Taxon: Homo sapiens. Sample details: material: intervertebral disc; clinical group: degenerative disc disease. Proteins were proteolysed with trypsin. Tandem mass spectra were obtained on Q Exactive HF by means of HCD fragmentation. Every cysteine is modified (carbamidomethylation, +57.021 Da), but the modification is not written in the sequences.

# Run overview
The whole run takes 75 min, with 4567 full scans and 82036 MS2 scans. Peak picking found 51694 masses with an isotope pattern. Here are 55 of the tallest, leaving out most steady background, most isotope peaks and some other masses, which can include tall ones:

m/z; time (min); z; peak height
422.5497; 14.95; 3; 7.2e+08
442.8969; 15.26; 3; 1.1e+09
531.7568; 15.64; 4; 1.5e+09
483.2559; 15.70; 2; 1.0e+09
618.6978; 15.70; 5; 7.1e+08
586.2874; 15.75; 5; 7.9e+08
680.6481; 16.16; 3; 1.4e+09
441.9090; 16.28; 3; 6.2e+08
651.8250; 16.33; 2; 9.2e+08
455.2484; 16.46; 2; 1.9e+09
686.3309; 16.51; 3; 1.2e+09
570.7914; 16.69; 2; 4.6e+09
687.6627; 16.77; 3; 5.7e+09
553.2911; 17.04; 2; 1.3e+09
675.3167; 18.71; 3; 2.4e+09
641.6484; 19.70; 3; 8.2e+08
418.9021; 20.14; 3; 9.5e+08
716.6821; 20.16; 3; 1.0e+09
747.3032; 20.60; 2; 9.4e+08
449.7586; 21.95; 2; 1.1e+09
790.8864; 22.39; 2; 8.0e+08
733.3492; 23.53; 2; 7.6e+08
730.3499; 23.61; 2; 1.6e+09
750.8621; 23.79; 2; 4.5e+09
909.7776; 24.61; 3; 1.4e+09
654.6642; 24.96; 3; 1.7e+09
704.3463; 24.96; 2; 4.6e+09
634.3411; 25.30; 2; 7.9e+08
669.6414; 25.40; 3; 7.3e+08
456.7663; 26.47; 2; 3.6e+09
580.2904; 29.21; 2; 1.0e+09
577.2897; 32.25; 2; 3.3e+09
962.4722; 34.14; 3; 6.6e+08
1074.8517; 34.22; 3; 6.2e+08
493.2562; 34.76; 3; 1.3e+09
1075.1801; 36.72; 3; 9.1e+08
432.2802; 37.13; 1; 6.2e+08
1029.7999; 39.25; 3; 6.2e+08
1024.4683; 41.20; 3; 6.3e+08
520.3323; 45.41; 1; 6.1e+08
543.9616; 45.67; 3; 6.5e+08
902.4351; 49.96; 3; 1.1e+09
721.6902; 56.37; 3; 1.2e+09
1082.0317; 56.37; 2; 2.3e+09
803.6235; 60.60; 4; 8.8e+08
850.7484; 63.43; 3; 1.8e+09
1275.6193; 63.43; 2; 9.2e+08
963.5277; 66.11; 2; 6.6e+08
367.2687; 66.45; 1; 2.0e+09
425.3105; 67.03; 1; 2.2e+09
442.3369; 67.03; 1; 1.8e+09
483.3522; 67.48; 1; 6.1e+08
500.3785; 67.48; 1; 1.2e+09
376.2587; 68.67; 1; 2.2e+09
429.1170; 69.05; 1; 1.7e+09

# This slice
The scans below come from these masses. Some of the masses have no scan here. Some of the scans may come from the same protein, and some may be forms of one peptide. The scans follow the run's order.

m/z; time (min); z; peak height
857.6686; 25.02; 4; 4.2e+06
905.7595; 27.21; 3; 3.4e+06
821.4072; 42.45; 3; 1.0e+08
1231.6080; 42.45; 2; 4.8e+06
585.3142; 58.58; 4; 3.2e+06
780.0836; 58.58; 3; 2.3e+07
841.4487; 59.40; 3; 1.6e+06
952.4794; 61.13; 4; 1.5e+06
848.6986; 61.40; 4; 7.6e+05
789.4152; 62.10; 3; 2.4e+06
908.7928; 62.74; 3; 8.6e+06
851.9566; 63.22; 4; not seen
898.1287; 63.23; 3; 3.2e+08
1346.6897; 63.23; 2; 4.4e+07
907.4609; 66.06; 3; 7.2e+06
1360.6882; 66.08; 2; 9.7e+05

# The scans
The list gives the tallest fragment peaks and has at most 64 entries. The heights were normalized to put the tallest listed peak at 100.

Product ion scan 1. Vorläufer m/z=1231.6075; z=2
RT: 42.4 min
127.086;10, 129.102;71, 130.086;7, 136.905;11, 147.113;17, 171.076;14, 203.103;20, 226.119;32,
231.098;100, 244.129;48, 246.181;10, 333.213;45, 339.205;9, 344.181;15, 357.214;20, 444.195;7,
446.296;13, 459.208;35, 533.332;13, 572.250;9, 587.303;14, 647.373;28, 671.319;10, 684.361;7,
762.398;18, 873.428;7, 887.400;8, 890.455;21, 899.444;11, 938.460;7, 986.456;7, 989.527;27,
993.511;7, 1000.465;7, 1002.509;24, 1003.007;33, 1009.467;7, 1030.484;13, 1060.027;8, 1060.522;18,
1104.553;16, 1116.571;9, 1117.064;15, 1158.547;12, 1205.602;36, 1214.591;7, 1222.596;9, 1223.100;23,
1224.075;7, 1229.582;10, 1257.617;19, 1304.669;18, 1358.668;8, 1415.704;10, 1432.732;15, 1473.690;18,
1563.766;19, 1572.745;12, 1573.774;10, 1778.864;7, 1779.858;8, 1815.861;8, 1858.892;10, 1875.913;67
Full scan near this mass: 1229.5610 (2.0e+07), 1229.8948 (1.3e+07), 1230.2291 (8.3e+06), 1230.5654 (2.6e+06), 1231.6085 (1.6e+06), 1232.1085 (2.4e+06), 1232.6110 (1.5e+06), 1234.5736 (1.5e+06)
Peak identities:
129.102	y1-H2O
130.086	y1-NH3
147.113	y1
203.103	a2
231.098	b2
244.129	internal-DK
246.181	y2
333.213	y3
344.181	b3
357.214	internal-IDK
444.195	internal-PSQM
446.296	y4
459.208	b4
533.332	y5
572.250	internal-PSQMQ
587.303	b5
647.373	y6
671.319	b12-NH3++
684.361	b6
762.398	y7
873.428	y8-NH3
890.455	y8
899.444	b8
938.460	y17++
989.527	y9
993.511	y18-H2O++
1002.509	y18++
1003.007	y18++ isotope
1030.484	b9
1060.027	y19++
1060.522	y19++ isotope
1104.553	y10
1116.571	y20++
1117.064	y20++ isotope
1158.547	b10
1205.602	y11
1222.596	precursor-H2O++
1223.100	precursor-NH3++
1257.617	b11
1304.669	y12
1358.668	b12
1415.704	y13-NH3
1432.732	y13
1473.690	b13
1563.766	y14
1572.745	b14
1778.864	y16
1779.858	y16 isotope
1815.861	b16
1858.892	y17-NH3
1875.913	y17
ID: TEIDKPSQMQVTDVQDNSISVK
Certainty: 0.99
Runners-up: -

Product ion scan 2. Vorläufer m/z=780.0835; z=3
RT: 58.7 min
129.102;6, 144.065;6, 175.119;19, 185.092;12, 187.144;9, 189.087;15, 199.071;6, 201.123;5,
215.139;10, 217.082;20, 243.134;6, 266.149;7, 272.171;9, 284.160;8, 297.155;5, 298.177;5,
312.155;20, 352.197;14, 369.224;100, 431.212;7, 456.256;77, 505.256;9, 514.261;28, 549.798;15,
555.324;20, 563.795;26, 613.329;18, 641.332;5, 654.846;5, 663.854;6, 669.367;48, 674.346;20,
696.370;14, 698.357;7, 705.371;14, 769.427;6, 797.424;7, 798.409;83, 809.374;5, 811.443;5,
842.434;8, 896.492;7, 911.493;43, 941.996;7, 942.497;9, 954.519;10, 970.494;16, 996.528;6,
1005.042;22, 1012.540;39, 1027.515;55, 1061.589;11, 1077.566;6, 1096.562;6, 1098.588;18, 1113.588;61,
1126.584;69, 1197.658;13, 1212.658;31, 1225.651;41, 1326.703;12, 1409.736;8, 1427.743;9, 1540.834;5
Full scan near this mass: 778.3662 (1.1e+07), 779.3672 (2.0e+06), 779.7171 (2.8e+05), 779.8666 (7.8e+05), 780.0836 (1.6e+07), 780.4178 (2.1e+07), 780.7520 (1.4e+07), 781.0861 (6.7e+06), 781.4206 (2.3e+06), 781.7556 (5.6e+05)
Peak identities:
175.119	y1
185.092	internal-SP
187.144	internal-TL-CO
189.087	a2
199.071	b2-H2O
201.123	internal-VT
215.139	internal-TL
217.082	b2
243.134	internal-LE
266.149	internal-VSP-H2O
272.171	y2
284.160	internal-VSP
297.155	internal-PAQ
312.155	b3-H2O
352.197	y3-NH3
369.224	y3
431.212	b4
456.256	y4
505.256	b10-H2O++
514.261	b10++
555.324	y5
563.795	b11++
613.329	b12++
654.846	b13-H2O++
663.854	b13++
669.367	y6
674.346	b6
705.371	b14-H2O++
798.409	y7
842.434	b8
911.493	y8
941.996	b18++
942.497	a9
954.519	y18++
970.494	b9
996.528	y19-NH3++
1005.042	y19++
1012.540	y9
1027.515	b10
1061.589	y20++
1096.562	y10-NH3
1098.588	a11
1113.588	y10
1126.584	b11
1197.658	a12
1212.658	y11
1225.651	b12
1326.703	b13
1409.736	b14-H2O
1427.743	b14
1540.834	b15
ID: DTLTSRPAQGVVTTLENVSPPR
Certainty: 0.99
Runners-up: -

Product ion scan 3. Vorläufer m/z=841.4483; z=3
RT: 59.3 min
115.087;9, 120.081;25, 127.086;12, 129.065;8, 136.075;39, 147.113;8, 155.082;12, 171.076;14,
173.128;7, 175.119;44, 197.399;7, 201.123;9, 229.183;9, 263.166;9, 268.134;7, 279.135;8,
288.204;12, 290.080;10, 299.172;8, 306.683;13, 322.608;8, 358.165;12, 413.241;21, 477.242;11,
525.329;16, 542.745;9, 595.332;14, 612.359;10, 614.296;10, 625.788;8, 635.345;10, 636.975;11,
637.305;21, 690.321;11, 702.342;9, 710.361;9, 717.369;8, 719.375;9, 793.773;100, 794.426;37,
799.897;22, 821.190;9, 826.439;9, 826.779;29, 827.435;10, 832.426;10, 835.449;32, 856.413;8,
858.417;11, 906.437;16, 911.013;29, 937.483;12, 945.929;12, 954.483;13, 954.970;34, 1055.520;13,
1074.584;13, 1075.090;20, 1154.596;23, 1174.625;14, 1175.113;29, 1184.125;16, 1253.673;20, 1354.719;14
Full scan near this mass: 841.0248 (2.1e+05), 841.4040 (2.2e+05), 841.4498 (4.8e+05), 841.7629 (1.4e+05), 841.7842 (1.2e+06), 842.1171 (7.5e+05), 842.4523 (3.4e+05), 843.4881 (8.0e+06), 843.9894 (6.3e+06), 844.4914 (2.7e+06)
Peak identities:
175.119	y1
263.166	y4++
306.683	y5++
358.165	b3
413.241	y7++
525.329	y4
595.332	y5-NH3
612.359	y5
635.345	y11++
702.342	b6
719.375	b14-H2O++
835.449	precursor-H2O+++
911.013	y17++
937.483	y8-NH3
1055.520	b10
1074.584	y20-NH3++
1075.090	y20-NH3++ isotope
1154.596	b11
1174.625	b22++
1253.673	b12
1354.719	b13
ID: [Formyl]-DTLTSRPAQGVVTTLENVSPPRR
Certainty: 0.25
Runners-up: -

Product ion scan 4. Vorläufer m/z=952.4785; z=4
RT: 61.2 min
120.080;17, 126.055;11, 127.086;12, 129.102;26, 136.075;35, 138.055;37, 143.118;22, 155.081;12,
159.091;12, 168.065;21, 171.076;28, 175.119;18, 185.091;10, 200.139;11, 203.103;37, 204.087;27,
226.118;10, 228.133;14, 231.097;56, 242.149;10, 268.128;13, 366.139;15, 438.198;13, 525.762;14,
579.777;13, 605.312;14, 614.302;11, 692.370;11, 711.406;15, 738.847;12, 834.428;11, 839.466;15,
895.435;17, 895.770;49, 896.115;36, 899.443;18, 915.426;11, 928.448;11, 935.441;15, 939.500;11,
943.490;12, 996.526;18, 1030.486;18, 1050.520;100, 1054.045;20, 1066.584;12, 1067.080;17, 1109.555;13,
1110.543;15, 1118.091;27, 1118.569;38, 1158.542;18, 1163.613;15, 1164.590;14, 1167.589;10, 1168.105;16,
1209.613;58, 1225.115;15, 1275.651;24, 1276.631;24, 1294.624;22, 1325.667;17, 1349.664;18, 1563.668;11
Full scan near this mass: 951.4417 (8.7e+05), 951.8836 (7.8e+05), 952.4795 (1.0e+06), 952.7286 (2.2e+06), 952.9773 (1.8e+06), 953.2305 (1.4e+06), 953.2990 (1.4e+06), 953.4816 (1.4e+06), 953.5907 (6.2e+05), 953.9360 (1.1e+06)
Relative to scan 1, this peptide measures about 1344.68 Da heavier. The peaks in common include that scan's b2, b8, b9 and b10.
Peak identities:
136.075	immonium Y
159.091	immonium W
175.119	y1
185.091	internal-PS
200.139	internal-QV-CO
203.103	a2
228.133	internal-QV
231.097	b2
525.762	y10++
579.777	b10++
692.370	y6
839.466	y15++
899.443	b8
935.441	y9-H2O
939.500	y17++
996.526	y18++
1030.486	b9
1050.520	y10
1054.045	y19++
1109.555	y20-NH3++
1118.091	y20++
1158.542	b10
1163.613	y11
1167.589	y21++
1225.115	y22++
1275.651	y23++
1349.664	y12
ID: TEIDKPSQMQVTDVQDNSISVK[Methyl]WLPSSSPVTGYR
Certainty: 0.80
Runners-up: -

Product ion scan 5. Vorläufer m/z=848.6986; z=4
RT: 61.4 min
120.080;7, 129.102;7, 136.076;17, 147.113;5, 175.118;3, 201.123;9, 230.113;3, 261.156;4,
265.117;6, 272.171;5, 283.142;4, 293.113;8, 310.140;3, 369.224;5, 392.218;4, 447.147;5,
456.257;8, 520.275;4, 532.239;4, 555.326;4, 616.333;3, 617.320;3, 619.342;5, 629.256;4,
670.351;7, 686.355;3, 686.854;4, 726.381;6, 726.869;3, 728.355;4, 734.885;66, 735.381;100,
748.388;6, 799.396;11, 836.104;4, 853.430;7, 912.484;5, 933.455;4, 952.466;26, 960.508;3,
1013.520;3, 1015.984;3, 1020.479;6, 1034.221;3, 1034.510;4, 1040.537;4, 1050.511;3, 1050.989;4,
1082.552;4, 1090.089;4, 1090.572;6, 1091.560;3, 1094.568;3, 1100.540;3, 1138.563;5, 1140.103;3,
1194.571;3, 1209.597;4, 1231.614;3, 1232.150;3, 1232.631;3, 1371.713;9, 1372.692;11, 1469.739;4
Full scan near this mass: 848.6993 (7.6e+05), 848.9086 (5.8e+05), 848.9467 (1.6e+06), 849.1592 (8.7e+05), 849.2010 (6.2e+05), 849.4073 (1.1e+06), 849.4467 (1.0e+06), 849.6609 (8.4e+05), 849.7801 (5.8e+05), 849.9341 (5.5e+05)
Relative to scan 2, the neutral mass is about 1053.54 Da heavier. Shared peaks include scan 2's y1, y2, y3, y4 and y5.
Peak identities:
136.076	immonium Y
175.118	y1
265.117	a2
272.171	y2
293.113	b2
369.224	y3
456.257	y4
555.326	y5
670.351	y6
799.396	y7
912.484	y8
1013.520	y9
1040.537	b19++
1090.089	b20++
1232.150	b23-NH3++
ID: YEVSVYALKDTLTSRPAQGVVTTLEN[Deamidated]VSPPR
Certainty: 0.90
Runners-up: -

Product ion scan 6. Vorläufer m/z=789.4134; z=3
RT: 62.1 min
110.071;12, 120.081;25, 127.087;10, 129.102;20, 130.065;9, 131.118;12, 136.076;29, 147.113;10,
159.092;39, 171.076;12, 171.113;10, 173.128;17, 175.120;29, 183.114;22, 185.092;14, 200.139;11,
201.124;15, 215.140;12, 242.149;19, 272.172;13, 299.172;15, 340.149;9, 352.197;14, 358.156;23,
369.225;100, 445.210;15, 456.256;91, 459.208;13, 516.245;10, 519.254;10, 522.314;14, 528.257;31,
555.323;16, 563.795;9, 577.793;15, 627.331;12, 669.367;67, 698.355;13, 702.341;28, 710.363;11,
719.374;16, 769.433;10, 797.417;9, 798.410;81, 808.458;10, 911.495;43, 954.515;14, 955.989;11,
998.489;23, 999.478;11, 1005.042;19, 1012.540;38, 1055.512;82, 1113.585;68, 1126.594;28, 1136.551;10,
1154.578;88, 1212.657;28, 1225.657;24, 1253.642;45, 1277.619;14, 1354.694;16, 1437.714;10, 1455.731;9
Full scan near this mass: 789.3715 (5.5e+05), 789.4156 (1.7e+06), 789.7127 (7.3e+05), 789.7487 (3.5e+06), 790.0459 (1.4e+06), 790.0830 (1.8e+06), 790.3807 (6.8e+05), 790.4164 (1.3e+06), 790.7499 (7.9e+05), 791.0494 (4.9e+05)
Against scan 2, the neutral mass is about 27.99 Da heavier. Shared peaks include that scan's y6, y7, y8, y9, y10, y11, y18++ and y19++. Shifted by that mass, divided by the ion's charge: scan 2's b4 to 459.208, b6 to 702.341, b9 to 998.489, b10 to 1055.512, b10++ to 528.257.
Peak identities:
173.128	internal-VT-CO
175.120	y1
183.114	internal-VT-H2O
185.092	internal-SP
201.124	internal-VT
215.140	internal-TL
272.172	y2
340.149	b3-H2O
352.197	y3-NH3
358.156	b3
369.225	y3
456.256	y4
459.208	b4
519.254	b10-H2O++
528.257	b10++
555.323	y5
577.793	b11++
627.331	b12++
669.367	y6
702.341	b6
719.374	b14-H2O++
798.410	y7
911.495	y8
954.515	y18++
955.989	b18++
998.489	b9
1005.042	y19++
1012.540	y9
1055.512	b10
1113.585	y10
1154.578	b11
1212.657	y11
1225.657	a12
1253.642	b12
1354.694	b13
1455.731	b14
ID: [Formyl]-DTLTSRPAQGVVTTLENVSPPR
Certainty: 0.50
Runners-up: DT[Formyl]LTSRPAQGVVTTLENVSPPR 0.10

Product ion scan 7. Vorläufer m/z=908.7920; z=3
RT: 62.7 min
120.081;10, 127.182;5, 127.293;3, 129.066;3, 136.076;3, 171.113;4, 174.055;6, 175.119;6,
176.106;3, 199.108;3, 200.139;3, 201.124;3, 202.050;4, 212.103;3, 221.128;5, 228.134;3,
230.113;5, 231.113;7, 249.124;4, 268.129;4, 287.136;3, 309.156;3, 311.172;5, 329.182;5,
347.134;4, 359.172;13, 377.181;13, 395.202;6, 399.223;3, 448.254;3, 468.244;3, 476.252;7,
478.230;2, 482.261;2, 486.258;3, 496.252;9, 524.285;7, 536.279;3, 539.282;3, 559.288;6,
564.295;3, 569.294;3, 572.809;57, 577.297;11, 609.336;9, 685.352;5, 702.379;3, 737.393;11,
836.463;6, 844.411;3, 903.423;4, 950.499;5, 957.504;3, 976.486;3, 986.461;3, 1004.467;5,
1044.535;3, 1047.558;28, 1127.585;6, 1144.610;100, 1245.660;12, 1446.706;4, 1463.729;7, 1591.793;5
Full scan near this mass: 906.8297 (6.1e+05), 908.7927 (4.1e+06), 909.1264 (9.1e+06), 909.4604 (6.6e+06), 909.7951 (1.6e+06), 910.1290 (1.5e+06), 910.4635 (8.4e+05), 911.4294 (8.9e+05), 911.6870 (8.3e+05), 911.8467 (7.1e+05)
Peak identities:
120.081	immonium F
136.076	immonium Y
171.113	internal-TP-CO
175.119	y1
199.108	internal-TP
200.139	internal-QV-CO
201.124	internal-VT
212.103	internal-PN
221.128	a2
228.134	internal-QV
230.113	internal-TQ
231.113	b2-H2O
249.124	b2
287.136	internal-SAQ
309.156	internal-PPN
311.172	internal-PNV
329.182	internal-TQV
347.134	internal-QW[Dioxidation]
359.172	b3-H2O
377.181	b3
395.202	y3
399.223	internal-VTPT
448.254	a4
476.252	b4
486.258	internal-PTSLS
496.252	y4
524.285	y9++
536.279	internal-PPNVQ
559.288	b5-H2O
564.295	y10-NH3++
572.809	y10++
577.297	b5
609.336	y5
737.393	y6
836.463	y7
950.499	y8
957.504	b9-H2O
1044.535	b10-H2O
1047.558	y9
1127.585	y10-NH3
1144.610	y10
1245.660	y11
1446.706	y12-NH3
1463.729	y12
1591.793	y13
ID: FTQVTPTSLSAQW[Dioxidation]TPPNVQLTGYR
Certainty: 0.90
Runners-up: -

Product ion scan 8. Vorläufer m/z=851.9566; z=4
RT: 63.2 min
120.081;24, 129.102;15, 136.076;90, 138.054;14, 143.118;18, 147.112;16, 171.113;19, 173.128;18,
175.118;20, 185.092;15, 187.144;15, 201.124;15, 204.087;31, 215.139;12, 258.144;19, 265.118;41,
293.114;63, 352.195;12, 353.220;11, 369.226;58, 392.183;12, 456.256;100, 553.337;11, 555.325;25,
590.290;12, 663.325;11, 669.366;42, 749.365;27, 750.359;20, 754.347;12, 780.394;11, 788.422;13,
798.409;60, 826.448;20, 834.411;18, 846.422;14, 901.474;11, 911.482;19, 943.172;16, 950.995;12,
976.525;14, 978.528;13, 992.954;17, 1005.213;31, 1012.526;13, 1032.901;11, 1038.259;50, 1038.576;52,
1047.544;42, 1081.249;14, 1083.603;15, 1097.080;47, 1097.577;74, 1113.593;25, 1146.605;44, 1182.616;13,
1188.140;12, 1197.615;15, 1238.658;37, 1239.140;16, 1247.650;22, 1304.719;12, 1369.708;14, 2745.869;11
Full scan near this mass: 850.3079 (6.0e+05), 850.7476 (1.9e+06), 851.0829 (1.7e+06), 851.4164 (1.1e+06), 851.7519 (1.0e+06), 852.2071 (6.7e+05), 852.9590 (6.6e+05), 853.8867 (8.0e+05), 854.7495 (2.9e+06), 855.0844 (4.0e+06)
Relative to scan 5, this peptide measures about 13.03 Da heavier. Shared peaks include scan 5's b2, y1, y3, y4 and y5.
Peak identities:
136.076	immonium Y
173.128	internal-VT-CO
175.118	y1
185.092	internal-SP
187.144	internal-TL-CO
201.124	internal-VT
215.139	internal-TL
258.144	internal-K[Methyl]D
265.118	a2
293.114	b2
352.195	y3-NH3
369.226	y3
392.183	b3
456.256	y4
555.325	y5
669.366	y6
780.394	y7-H2O
798.409	y7
911.482	y8
943.172	y26+++
1005.213	y28+++
1012.526	y9
1038.259	y29+++
1047.544	b19++
1081.249	y30+++
1097.080	b20++
1097.577	b20++ isotope
1113.593	y10
1146.605	b21++
1182.616	b10
1188.140	b22-H2O++
1238.658	b23-H2O++
1239.140	b23-NH3++
1247.650	b23++
ID: YEVSVYALK[Methyl]DTLTSRPAQGVVTTLENVSPPR
Certainty: 0.65
Runners-up: YEVSVYALKD[Methyl]TLTSRPAQGVVTTLENVSPPR 0.05

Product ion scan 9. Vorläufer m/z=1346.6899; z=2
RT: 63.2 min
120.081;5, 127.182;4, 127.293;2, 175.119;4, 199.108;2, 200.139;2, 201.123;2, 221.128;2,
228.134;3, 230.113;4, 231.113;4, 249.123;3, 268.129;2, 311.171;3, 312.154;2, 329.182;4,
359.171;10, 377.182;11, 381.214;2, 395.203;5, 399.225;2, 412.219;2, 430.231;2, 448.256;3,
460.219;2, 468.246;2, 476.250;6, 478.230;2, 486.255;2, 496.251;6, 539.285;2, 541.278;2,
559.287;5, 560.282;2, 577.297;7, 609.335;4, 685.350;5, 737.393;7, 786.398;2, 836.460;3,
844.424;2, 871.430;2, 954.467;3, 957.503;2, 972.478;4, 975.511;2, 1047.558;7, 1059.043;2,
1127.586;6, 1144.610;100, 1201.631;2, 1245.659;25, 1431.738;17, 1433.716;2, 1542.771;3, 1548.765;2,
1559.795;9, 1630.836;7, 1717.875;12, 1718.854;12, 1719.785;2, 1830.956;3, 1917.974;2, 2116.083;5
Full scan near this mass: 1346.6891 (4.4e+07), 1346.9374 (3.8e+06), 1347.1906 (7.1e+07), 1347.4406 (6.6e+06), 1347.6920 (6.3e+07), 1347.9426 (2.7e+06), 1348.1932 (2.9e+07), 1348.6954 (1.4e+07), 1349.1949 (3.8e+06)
Relative to scan 7, the neutral mass is about 31.99 Da lighter. Recurring here: that scan's y3, y4, y5, y6, y7, y9, y10 and y11. Moved by the same mass: scan 7's y12 to 1431.738, y13 to 1559.795.
Peak identities:
120.081	immonium F
175.119	y1
199.108	internal-TP
200.139	internal-QV-CO
201.123	internal-VT
221.128	a2
228.134	internal-QV
230.113	internal-TQ
231.113	b2-H2O
249.123	b2
311.171	internal-PNV
329.182	internal-TQV
359.171	b3-H2O
377.182	b3
395.203	y3
399.225	internal-VTPT
430.231	internal-TQVT
448.256	a4
476.250	b4
486.255	internal-PTSLS
496.251	y4
559.287	b5-H2O
577.297	b5
609.335	y5
737.393	y6
836.460	y7
844.424	b8-H2O
957.503	b9-H2O
975.511	b9
1047.558	y9
1127.586	y10-NH3
1144.610	y10
1245.659	y11
1431.738	y12
1542.771	y13-NH3
1548.765	b14
1559.795	y13
1630.836	y14
1717.875	y15
1830.956	y16
1917.974	y17
2116.083	y19
ID: FTQVTPTSLSAQWTPPNVQLTGYR
Certainty: 0.99
Runners-up: -

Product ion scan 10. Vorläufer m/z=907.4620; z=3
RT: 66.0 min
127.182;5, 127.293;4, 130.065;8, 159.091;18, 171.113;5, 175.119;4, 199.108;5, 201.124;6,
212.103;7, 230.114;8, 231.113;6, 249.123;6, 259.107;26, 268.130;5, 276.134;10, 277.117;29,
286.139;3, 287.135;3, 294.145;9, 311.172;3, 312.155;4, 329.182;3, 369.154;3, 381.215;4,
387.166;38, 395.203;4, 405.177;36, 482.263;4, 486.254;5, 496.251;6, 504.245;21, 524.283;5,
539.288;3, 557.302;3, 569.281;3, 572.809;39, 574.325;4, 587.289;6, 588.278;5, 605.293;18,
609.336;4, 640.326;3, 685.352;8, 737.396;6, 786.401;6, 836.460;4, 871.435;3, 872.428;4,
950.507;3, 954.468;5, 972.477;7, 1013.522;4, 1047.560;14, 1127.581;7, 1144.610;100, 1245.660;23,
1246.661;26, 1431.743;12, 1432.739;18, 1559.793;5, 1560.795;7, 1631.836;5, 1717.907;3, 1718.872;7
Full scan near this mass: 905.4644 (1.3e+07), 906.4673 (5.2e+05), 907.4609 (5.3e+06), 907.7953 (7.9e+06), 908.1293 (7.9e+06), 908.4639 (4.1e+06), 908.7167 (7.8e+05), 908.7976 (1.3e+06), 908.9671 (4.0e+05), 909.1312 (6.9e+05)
Against scan 9, the neutral mass is about 28.00 Da heavier. The peaks in common include scan 9's y5, y6, y7, y9, y10, y11, y12 and y13. Shifted by that mass: that scan's b2 to 277.117, b3 to 405.177, b4 to 504.245, b5 to 605.293.
Peak identities:
159.091	immonium W
171.113	internal-TP-CO
175.119	y1
199.108	internal-TP
201.124	internal-VT
212.103	internal-PN
230.114	internal-TQ
249.123	a2
259.107	b2-H2O
268.130	internal-PTS-H2O
277.117	b2
286.139	internal-PTS
287.135	internal-SAQ
311.172	internal-PNV
329.182	internal-TQV
387.166	b3-H2O
395.203	y3
405.177	b3
486.254	internal-PTSLS
496.251	y4
504.245	b4
524.283	y9++
572.809	y10++
605.293	b5
609.336	y5
737.396	y6
836.460	y7
950.507	y8
1047.560	y9
1127.581	y10-NH3
1144.610	y10
1245.660	y11
1246.661	y11 isotope
1431.743	y12
1432.739	y12 isotope
1559.793	y13
1560.795	y13 isotope
ID: [Formyl]-FTQVTPTSLSAQWTPPNVQLTGYR
Certainty: 0.90
Runners-up: -

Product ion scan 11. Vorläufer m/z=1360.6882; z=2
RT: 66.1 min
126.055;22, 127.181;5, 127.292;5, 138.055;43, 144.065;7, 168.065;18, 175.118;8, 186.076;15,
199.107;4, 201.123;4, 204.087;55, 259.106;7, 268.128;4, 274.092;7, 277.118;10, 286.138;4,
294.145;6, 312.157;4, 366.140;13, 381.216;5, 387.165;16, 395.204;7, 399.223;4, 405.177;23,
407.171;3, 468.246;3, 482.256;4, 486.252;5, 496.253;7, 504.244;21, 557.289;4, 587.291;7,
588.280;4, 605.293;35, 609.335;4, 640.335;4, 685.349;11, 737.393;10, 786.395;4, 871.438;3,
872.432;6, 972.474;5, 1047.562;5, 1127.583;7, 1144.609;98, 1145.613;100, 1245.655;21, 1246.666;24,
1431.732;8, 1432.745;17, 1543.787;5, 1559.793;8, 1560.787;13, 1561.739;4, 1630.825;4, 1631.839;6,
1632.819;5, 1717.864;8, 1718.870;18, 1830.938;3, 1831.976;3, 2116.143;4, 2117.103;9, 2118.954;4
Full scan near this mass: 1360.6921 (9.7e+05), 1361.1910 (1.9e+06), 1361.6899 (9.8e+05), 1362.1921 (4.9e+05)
Same neutral mass as scan 10, in a different charge state and at about the same time. Shared peaks include that scan's y4, y5, y6, y9, y10, y11, y12 and y13.
Peak identities:
175.118	y1
259.106	b2-H2O
268.128	internal-PTS-H2O
277.118	b2
286.138	internal-PTS
387.165	b3-H2O
395.204	y3
399.223	internal-VTPT
405.177	b3
486.252	internal-PTSLS
496.253	y4
504.244	b4
557.289	internal-PTSLSA
605.293	b5
609.335	y5
737.393	y6
1047.562	y9
1127.583	y10-NH3
1144.609	y10
1145.613	y10 isotope
1245.655	y11
1246.666	y11 isotope
1431.732	y12
1559.793	y13
1560.787	y13 isotope
1630.825	y14
1631.839	y14 isotope
1717.864	y15
1830.938	y16
ID: [Formyl]-FTQVTPTSLSAQWTPPNVQLTGYR
Certainty: 0.90
Runners-up: -

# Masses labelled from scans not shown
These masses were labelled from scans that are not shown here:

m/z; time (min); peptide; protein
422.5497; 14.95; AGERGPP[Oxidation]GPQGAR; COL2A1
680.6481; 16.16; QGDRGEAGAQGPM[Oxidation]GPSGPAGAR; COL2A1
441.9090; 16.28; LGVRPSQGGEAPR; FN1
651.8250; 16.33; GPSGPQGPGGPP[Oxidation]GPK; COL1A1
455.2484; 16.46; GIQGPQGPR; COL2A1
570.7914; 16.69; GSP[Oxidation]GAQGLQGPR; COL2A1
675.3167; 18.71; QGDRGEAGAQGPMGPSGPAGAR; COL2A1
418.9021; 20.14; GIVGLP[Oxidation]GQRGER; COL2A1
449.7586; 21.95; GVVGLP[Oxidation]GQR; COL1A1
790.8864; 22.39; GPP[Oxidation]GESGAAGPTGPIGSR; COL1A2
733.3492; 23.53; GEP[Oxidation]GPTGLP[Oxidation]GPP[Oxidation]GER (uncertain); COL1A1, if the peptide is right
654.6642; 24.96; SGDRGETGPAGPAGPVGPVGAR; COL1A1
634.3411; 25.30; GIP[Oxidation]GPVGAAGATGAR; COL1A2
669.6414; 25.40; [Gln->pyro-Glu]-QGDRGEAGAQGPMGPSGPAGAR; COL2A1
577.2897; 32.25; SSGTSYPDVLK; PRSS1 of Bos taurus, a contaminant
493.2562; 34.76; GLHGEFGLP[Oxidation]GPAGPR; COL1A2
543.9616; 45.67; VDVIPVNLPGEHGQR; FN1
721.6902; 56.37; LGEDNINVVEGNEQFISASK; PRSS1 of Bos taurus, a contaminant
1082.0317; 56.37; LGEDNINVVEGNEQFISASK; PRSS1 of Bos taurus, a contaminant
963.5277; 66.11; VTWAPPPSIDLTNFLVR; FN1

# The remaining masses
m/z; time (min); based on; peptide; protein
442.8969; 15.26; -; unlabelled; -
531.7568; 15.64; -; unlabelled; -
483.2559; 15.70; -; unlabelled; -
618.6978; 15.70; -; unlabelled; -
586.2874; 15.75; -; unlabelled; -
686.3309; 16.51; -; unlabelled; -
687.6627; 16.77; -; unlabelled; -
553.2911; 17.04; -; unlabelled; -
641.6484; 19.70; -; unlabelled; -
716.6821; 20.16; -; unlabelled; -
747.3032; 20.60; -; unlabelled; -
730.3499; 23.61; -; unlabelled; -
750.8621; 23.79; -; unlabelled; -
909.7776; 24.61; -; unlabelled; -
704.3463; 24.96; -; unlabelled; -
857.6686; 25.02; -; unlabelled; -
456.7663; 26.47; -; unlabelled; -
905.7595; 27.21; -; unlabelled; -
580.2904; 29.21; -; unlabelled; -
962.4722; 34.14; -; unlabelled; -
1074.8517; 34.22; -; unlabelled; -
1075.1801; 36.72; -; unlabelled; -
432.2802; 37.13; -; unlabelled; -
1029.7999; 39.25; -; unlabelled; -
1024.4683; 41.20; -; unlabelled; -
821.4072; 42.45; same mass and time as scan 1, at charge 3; TEIDKPSQMQVTDVQDNSISVK; FN1
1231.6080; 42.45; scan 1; TEIDKPSQMQVTDVQDNSISVK; FN1
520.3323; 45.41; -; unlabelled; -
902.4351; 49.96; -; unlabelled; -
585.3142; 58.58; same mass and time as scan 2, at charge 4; DTLTSRPAQGVVTTLENVSPPR; FN1
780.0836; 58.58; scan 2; DTLTSRPAQGVVTTLENVSPPR; FN1
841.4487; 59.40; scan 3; [Formyl]-DTLTSRPAQGVVTTLENVSPPRR (only a guess); FN1, if the peptide is right
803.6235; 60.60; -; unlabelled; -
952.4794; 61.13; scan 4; TEIDKPSQMQVTDVQDNSISVK[Methyl]WLPSSSPVTGYR (uncertain); FN1, if the peptide is right
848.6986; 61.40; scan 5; YEVSVYALKDTLTSRPAQGVVTTLEN[Deamidated]VSPPR; FN1
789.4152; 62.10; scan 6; [Formyl]-DTLTSRPAQGVVTTLENVSPPR (uncertain); FN1, if the peptide is right
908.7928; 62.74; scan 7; FTQVTPTSLSAQW[Dioxidation]TPPNVQLTGYR; FN1
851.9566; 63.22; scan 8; YEVSVYALK[Methyl]DTLTSRPAQGVVTTLENVSPPR (uncertain); FN1, if the peptide is right
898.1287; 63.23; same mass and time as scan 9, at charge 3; FTQVTPTSLSAQWTPPNVQLTGYR; FN1
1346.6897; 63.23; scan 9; FTQVTPTSLSAQWTPPNVQLTGYR; FN1
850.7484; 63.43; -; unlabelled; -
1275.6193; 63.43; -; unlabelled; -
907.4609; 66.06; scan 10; [Formyl]-FTQVTPTSLSAQWTPPNVQLTGYR; FN1
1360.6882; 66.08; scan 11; [Formyl]-FTQVTPTSLSAQWTPPNVQLTGYR; FN1
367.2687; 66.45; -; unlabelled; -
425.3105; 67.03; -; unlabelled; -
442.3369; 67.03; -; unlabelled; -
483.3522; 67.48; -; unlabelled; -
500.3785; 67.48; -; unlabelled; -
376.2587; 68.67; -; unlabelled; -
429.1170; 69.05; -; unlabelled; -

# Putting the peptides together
- Scans 1, 2, 5, 7, 9, 10 and 11: 4 peptides of Fibronectin (FN1, P02751). These scans cover residues 1631-1652, 1821-1844 and 1879-1909 of its 2477 residues. Scans 3, 4, 6 and 8 may belong here too.